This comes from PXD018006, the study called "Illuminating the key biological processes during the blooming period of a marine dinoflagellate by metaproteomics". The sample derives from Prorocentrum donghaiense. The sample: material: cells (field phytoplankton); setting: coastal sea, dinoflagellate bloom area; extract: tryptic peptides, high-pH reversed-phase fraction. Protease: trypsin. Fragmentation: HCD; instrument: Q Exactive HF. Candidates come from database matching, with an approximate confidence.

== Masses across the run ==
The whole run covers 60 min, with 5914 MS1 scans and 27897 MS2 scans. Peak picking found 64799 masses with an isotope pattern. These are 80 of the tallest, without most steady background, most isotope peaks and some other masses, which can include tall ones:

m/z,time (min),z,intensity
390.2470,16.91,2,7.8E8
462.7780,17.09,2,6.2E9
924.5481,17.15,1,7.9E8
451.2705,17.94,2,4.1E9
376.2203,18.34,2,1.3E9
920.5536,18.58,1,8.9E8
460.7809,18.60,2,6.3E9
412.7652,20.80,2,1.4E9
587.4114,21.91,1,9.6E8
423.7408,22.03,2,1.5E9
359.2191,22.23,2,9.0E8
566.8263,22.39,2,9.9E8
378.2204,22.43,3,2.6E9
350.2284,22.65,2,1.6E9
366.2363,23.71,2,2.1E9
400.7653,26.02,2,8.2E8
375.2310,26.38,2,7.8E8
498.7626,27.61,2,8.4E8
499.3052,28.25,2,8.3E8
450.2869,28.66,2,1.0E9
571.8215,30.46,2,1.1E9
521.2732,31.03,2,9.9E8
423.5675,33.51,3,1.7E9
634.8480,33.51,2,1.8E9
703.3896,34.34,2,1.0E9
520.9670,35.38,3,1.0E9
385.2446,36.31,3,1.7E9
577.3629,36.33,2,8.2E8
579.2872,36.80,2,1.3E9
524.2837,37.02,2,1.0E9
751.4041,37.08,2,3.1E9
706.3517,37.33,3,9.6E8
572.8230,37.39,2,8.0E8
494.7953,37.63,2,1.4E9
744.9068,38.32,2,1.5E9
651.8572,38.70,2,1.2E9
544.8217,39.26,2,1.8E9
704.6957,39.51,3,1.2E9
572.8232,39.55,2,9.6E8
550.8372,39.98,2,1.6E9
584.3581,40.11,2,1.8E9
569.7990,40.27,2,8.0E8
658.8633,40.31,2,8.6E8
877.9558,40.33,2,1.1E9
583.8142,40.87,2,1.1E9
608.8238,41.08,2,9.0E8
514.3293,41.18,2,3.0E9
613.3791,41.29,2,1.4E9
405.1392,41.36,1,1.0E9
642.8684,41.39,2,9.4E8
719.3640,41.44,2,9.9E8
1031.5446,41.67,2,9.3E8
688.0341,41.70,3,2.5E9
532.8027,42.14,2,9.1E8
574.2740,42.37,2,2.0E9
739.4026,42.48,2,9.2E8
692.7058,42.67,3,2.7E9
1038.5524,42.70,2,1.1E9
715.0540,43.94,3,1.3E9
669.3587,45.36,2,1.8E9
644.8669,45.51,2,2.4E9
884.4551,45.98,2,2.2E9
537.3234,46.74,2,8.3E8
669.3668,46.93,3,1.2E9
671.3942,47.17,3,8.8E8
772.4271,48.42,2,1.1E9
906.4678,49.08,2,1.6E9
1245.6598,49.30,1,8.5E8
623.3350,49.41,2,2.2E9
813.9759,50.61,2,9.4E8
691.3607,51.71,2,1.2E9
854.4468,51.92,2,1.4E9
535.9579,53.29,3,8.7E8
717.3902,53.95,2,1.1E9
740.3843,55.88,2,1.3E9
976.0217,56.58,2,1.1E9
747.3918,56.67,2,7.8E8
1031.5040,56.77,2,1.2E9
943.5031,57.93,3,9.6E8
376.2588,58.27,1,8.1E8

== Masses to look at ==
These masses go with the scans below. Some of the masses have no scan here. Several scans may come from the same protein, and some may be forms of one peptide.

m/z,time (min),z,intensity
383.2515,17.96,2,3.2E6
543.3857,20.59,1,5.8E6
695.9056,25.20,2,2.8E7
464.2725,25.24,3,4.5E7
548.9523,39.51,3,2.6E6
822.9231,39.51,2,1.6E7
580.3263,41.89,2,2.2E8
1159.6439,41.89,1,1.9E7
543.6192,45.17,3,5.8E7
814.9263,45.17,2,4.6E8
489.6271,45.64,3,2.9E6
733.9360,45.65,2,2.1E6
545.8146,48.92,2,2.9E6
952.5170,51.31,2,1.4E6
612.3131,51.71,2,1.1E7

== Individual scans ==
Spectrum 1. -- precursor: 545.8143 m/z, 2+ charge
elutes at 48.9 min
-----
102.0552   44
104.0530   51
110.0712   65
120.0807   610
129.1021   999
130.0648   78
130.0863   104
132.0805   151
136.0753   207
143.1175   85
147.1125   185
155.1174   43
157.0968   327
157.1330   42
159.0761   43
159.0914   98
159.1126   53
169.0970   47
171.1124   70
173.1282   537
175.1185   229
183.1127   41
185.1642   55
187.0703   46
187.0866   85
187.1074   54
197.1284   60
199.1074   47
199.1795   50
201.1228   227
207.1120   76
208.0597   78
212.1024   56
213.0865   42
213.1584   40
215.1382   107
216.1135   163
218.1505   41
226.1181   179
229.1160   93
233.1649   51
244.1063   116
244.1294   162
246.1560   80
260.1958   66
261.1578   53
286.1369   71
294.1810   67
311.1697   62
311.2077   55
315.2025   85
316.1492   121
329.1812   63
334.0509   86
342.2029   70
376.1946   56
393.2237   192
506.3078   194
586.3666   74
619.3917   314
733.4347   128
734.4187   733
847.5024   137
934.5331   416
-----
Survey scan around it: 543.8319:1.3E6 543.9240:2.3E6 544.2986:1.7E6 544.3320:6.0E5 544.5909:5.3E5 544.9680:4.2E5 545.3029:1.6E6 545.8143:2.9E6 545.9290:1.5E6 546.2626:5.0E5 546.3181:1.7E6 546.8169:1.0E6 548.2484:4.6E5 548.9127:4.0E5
Top hit: GVSIDLLFAR
How sure: secure
Ion assignments: 129.1021 a2, 734.4187 y6, 120.0807 Imm-F, 173.1282 internal SI-CO, 934.5331 y8, 157.0968 b2, 619.3917 y5, 175.1185 y1, 201.1228 internal SI, 506.3078 y4, 393.2237 y3, 226.1181 b3-H2O, 244.1294 b3, 847.5024 y7, 316.1492 internal SID, 229.1160 internal ID, 246.1560 y2, 342.2029 internal IDL, 376.1946 y3-NH3, 187.1074 internal VS, 261.1578 internal LF, 159.1126 internal VS-CO, 233.1649 internal LF-CO, 169.0970 internal VS-H2O, 183.1127 internal SI-H2O

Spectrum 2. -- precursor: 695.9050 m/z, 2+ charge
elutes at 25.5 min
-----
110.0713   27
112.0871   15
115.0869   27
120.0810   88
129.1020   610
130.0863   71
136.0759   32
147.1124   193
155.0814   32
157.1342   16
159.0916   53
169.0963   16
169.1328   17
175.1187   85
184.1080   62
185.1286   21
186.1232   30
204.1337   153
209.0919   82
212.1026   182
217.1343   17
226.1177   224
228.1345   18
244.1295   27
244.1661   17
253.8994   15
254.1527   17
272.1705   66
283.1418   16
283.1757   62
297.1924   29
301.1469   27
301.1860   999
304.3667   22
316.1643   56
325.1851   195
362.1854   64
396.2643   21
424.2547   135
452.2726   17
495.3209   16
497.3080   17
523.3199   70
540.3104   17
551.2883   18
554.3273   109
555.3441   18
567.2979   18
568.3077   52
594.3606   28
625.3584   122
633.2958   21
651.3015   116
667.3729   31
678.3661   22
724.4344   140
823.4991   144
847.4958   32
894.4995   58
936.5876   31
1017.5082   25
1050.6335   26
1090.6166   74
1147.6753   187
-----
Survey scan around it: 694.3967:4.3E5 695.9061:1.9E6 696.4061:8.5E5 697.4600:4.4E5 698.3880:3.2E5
Top hit: DKPNIVVAGPVPGK
How sure: secure
Ion assignments: 301.1860 y3, 129.1020 y1-H2O, 226.1177 b2-H2O, 325.1851 internal PNI, 147.1124 y1, 1147.6753 y12, 212.1026 internal PN, 204.1337 y2, 823.4991 y9, 724.4344 y8, 424.2547 internal PNIV, 625.3584 y7, 554.3273 y6, 1090.6166 b11, 130.0863 y1-NH3, 523.3199 internal PNIVV, 184.1080 internal PN-CO, 283.1757 y3-H2O, 894.4995 b9, 568.3077 b5, 155.0814 internal GP, 667.3729 b6, 936.5876 y10, 186.1232 y2-H2O, 594.3606 internal PNIVVA, 244.1295 b2, 1050.6335 y11, 228.1345 internal NI, 551.2883 b5-NH3, 540.3104 a5, 497.3080 y5

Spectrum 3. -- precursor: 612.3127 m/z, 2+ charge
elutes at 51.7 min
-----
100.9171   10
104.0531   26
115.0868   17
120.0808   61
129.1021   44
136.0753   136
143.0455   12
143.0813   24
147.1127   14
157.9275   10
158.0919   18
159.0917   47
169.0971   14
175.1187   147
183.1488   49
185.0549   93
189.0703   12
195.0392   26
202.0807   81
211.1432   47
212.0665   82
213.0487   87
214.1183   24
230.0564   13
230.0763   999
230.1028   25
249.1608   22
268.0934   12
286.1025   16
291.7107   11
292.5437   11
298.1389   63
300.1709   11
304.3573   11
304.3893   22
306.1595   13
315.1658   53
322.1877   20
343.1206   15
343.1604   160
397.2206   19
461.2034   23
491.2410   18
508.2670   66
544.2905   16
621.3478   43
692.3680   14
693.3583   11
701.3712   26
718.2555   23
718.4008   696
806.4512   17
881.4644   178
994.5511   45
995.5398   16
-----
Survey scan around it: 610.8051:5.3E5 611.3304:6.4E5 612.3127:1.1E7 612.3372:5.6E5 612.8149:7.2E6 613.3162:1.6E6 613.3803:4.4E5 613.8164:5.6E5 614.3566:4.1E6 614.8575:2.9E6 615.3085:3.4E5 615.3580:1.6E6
Top hit: DNLYPLWFR
How sure: secure
Ion assignments: 230.0763 b2, 718.4008 y5, 881.4644 y6, 343.1604 b3, 175.1187 y1, 136.0753 Imm-Y, 213.0487 b2-NH3, 212.0665 b2-H2O, 202.0807 a2, 508.2670 y3, 120.0808 Imm-F, 315.1658 a3, 183.1488 internal PL-CO, 211.1432 internal PL, 159.0917 Imm-W, 994.5511 y7, 621.3478 y4, 701.3712 y5-NH3, 322.1877 y2, 397.2206 internal PLW, 491.2410 y3-NH3, 158.0919 y1-NH3, 544.2905 internal PLWF, 300.1709 internal LW

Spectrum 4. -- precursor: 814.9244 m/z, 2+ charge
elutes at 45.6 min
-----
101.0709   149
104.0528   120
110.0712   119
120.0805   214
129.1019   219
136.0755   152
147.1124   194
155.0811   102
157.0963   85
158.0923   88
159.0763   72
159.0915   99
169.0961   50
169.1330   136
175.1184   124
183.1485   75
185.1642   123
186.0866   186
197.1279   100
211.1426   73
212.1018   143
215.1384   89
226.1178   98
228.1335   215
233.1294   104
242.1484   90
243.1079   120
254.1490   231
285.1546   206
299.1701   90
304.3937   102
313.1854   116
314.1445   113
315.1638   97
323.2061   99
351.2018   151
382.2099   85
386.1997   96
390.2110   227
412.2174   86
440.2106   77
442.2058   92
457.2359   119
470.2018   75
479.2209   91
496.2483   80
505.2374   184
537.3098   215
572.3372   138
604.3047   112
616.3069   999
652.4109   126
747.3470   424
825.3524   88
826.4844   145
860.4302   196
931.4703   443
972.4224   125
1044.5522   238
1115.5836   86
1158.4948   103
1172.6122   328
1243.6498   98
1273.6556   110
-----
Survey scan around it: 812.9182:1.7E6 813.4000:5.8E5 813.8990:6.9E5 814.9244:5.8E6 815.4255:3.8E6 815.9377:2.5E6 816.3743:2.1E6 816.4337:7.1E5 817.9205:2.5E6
Top hit: ASLNAGAIAIMPEGWK
How sure: secure
Ion assignments: 616.3069 y5, 931.4703 y8, 747.3470 y6, 1172.6122 y11, 1044.5522 y9, 254.1490 b3-H2O, 390.2110 y3, 129.1019 y1-H2O, 228.1335 internal LN, 860.4302 y7, 147.1124 y1, 186.0866 internal NA, 104.0528 Imm-M, 243.1079 internal NAG, 457.2359 b5, 313.1854 internal AGAI, 314.1445 internal NAGA, 159.0915 Imm-W, 1243.6498 y12, 315.1638 internal SLN, 386.1997 b4, 242.1484 internal GAI, 299.1701 internal LNA, 158.0923 internal NA-CO, 1115.5836 y10, 496.2483 b6-H2O, 440.2106 b5-NH3, 470.2018 internal PEGW, 159.0763 b2

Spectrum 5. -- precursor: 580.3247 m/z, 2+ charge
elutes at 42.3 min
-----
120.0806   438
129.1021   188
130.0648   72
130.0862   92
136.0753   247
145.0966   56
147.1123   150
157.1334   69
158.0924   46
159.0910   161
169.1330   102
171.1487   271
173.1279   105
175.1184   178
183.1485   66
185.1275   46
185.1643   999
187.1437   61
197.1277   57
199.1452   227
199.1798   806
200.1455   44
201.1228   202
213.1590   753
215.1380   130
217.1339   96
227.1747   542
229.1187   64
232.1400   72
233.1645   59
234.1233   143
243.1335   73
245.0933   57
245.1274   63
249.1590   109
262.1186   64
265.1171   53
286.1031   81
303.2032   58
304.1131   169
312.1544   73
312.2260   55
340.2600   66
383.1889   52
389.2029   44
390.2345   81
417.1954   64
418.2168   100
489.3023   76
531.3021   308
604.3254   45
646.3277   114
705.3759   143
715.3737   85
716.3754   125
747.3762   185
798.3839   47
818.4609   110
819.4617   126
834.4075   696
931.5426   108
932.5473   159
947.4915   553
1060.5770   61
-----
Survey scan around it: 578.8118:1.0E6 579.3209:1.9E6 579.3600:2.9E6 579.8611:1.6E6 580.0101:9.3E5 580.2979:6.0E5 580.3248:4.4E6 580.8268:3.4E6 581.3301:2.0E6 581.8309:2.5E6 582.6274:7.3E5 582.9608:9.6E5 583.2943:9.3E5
Top hit: VLISTDLWGR
How sure: secure
Ion assignments: 185.1643 a2, 213.1590 b2, 834.4075 y7, 947.4915 y8, 531.3021 y4, 747.3762 y6, 175.1184 y1, 304.1131 internal STD, 159.0910 Imm-W, 646.3277 y5, 418.2168 y3, 286.1031 internal STD-H2O, 232.1400 y2, 417.1954 internal ISTD, 1060.5770 y9, 158.0924 y1-NH3

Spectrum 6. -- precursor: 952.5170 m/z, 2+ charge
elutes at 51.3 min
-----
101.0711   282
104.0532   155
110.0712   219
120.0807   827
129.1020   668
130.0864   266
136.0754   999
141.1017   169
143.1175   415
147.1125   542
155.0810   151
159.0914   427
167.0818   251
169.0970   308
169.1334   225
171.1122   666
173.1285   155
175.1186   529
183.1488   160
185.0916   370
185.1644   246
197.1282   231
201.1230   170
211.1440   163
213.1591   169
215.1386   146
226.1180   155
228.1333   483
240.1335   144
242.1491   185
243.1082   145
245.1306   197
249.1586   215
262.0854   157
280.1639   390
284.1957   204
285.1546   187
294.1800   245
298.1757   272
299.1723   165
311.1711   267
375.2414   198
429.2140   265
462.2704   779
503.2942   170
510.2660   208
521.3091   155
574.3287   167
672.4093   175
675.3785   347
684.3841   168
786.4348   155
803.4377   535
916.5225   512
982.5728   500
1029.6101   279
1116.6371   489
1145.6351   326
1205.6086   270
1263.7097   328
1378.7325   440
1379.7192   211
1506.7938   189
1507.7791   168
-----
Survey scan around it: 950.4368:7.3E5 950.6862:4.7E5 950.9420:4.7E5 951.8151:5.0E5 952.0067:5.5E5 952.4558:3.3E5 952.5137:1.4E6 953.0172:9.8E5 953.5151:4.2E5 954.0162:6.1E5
Top hit: AVLNGADFSLLQTAQSLR
How sure: secure
Ion assignments: 120.0807 Imm-F, 171.1122 b2, 803.4377 y7, 175.1186 y1, 916.5225 y8, 1116.6371 y10, 1378.7325 y12, 143.1175 a2, 675.3785 y6, 1263.7097 y11, 101.0711 Imm-Q, 1029.6101 y9, 284.1957 b3, 1506.7938 y14, 285.1546 internal LNG, 503.2942 y4, 574.3287 y5, 243.1082 internal NGA

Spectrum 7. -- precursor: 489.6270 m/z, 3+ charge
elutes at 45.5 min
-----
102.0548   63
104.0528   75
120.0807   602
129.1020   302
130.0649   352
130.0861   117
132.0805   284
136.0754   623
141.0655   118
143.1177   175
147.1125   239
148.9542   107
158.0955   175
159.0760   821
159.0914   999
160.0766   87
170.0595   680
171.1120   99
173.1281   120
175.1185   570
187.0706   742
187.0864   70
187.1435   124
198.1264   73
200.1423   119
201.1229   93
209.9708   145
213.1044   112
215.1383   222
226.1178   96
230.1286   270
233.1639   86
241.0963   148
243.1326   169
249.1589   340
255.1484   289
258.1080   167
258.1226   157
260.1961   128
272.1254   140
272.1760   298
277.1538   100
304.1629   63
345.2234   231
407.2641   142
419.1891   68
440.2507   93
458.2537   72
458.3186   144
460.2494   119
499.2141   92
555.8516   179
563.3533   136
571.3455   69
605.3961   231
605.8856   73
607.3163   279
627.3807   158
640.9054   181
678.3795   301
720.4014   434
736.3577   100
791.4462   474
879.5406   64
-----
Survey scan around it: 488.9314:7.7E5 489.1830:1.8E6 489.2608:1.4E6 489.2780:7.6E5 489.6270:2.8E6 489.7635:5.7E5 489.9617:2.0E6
Top hit: DAAVTLLRPLLER
How sure: secure
Ion assignments: 159.0760 a2, 187.0706 b2, 175.1185 y1, 640.9054 y11²⁺, 555.8516 y9²⁺, 258.1080 b3, 627.3807 y5, 879.5406 y7-NH3, 304.1629 y2, 102.0548 Imm-E

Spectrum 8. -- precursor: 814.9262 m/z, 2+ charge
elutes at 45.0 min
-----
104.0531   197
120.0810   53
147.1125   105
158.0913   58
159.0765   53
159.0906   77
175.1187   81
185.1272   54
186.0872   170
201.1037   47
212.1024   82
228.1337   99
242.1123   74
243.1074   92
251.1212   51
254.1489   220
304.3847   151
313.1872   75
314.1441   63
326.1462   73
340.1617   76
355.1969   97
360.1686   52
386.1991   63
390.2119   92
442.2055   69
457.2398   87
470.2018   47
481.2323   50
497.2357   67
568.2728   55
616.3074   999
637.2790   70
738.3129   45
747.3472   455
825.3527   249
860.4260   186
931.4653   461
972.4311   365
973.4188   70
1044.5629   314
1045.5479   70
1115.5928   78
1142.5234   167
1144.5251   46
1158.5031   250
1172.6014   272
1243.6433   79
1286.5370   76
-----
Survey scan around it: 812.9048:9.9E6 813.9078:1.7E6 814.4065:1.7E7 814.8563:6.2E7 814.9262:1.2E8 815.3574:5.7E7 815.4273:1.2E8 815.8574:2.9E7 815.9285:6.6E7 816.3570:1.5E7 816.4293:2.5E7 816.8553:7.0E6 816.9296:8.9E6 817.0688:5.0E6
Same precursor as scan 4. Recurring here: scan 4's y5, y6, y7, y8, y9, y10, y11 and y12.
Top hit: ASLNAGAIAIMPEGWK
How sure: secure
Ion assignments: 616.3074 y5, 931.4653 y8, 747.3472 y6, 1044.5629 y9, 1172.6014 y11, 254.1489 b3-H2O, 104.0531 Imm-M, 860.4260 y7, 186.0872 internal NA, 147.1125 y1, 228.1337 internal LN, 243.1074 internal NAG, 390.2119 y3, 457.2398 b5, 1243.6433 y12, 1115.5928 y10, 159.0906 Imm-W, 313.1872 internal AGAI, 497.2357 b6-NH3, 314.1441 internal NAGA, 386.1991 b4, 158.0913 internal NA-CO, 568.2728 b7-NH3, 185.1272 internal AI, 159.0765 b2, 470.2018 internal PEGW

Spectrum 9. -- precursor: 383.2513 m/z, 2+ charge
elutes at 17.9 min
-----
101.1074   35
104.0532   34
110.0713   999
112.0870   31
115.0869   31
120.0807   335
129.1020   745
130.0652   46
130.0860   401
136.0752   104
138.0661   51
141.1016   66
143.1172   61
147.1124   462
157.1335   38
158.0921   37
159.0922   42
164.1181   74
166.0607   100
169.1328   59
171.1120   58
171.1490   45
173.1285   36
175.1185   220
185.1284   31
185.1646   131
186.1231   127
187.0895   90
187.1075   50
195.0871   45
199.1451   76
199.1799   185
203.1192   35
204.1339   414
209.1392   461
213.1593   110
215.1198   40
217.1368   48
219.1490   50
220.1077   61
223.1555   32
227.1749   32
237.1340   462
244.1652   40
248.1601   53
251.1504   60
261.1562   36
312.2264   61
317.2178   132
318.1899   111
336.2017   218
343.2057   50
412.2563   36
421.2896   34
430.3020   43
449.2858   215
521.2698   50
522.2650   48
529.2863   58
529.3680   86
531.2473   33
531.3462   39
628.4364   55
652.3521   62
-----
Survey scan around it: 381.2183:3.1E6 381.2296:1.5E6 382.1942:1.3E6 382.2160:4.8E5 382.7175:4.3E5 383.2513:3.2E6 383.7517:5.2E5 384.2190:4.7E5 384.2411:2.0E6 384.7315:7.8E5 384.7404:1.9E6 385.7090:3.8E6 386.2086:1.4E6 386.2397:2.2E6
Top hit: HVVLIGK
How sure: secure
Ion assignments: 110.0713 Imm-H, 129.1020 y1-H2O, 147.1124 y1, 237.1340 b2, 209.1392 a2, 204.1339 y2, 130.0860 y1-NH3, 336.2017 b3, 449.2858 b4, 199.1799 internal LI-CO, 317.2178 y3, 185.1646 internal VL-CO, 186.1231 y2-H2O, 318.1899 b3-H2O, 213.1593 internal VL, 529.3680 y5, 199.1451 internal VV, 312.2264 internal VVL, 143.1172 internal IG-CO, 171.1120 internal IG, 628.4364 y6, 187.1075 y2-NH3, 171.1490 internal VV-CO, 430.3020 y4, 101.1074 Imm-K, 421.2896 a4, 227.1749 internal LI

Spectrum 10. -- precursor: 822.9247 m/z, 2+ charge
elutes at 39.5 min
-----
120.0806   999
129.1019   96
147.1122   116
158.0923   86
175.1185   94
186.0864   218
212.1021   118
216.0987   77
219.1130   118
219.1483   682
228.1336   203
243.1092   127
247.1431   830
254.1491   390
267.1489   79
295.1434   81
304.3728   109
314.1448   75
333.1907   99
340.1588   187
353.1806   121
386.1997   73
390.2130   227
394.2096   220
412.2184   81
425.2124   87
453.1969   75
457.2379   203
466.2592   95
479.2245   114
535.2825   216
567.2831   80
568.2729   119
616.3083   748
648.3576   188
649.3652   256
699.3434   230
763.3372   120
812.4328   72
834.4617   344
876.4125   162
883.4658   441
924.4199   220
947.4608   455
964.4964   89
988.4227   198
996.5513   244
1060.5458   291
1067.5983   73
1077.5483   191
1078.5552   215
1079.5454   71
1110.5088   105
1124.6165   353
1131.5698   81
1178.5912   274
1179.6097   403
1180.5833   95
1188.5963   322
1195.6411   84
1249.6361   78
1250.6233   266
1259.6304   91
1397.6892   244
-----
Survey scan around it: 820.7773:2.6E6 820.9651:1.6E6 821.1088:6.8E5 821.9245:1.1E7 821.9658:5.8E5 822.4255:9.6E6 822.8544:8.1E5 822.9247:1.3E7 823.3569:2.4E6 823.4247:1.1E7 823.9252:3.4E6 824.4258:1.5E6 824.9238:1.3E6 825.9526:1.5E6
Compared with scan 8, this peptide measures about 16.00 Da heavier. Shared peaks include scan 8's b4, b5, y1, y3 and y5. Shifted by that mass: that scan's y6 to 763.3372, y7 to 876.4125, y8 to 947.4608, y9 to 1060.5458, y10 to 1131.5698.
Top hit: ASLNAGAIAIM(ox)PEGWK
How sure: secure
Ion assignments: 616.3083 y5, 947.4608 y8, 883.4658 y8-CH4SO, 254.1491 b3-H2O, 1188.5963 y11, 1060.5458 y9, 996.5513 y9-CH4SO, 699.3434 y6-CH4SO, 390.2130 y3, 457.2379 b5, 876.4125 y7, 243.1092 internal NAG, 763.3372 y6, 568.2729 b7-NH3, 147.1122 y1, 333.1907 y2, 129.1019 y1-H2O, 1259.6304 y12, 1195.6411 y12-CH4SO, 1131.5698 y10, 567.2831 b7-H2O, 314.1448 internal NAGA, 386.1997 b4

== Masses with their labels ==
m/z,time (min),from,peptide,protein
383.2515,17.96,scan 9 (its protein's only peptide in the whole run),HVVLIGK,AMP-dependent synthetase/ligase domain-containing protein (A0ABN9S182) (rests on one peptide)
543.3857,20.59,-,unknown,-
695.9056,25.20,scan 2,DKPNIVVAGPVPGK,Cytochrome f large domain-containing protein (A0ABN9W3N1)
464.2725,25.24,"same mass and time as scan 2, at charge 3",DKPNIVVAGPVPGK,Cytochrome f large domain-containing protein (A0ABN9W3N1)
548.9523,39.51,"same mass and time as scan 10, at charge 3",ASLNAGAIAIM(ox)PEGWK,Cytochrome f large domain-containing protein (A0ABN9W3N1)
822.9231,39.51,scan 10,ASLNAGAIAIM(ox)PEGWK,Cytochrome f large domain-containing protein (A0ABN9W3N1)
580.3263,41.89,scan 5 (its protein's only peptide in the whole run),VLISTDLWGR,RNA helicase (A0ABN9QKQ3) (rests on one peptide)
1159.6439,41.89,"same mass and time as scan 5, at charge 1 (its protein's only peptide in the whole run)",VLISTDLWGR,RNA helicase (A0ABN9QKQ3) (rests on one peptide)
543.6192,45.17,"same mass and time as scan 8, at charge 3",ASLNAGAIAIMPEGWK,Cytochrome f large domain-containing protein (A0ABN9W3N1)
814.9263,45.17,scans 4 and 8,ASLNAGAIAIMPEGWK,Cytochrome f large domain-containing protein (A0ABN9W3N1)
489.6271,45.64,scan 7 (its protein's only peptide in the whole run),DAAVTLLRPLLER,Uncharacterized protein (A0ABN9Y521) (rests on one peptide)
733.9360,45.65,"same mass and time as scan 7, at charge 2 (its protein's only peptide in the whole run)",DAAVTLLRPLLER,Uncharacterized protein (A0ABN9Y521) (rests on one peptide)
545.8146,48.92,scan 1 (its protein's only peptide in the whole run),GVSIDLLFAR,polynucleotide adenylyltransferase (A0ABN9XJC3) (rests on one peptide)
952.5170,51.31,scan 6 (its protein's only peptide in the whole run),AVLNGADFSLLQTAQSLR,Uncharacterized protein (A0ABN9QFN4) (rests on one peptide)
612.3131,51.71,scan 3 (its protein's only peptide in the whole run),DNLYPLWFR,Ubiquinol-cytochrome c reductase complex 14 kDa protein (A0ABN9SM30) (rests on one peptide)

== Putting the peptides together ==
- Scans 2, 4, 8 and 10: 2 peptides of Cytochrome f large domain-containing protein (PCOR1329_LOCUS63376, A0ABN9W3N1, Prorocentrum cordatum). These scans cover residues 187-202 and 228-241 of its 399 residues.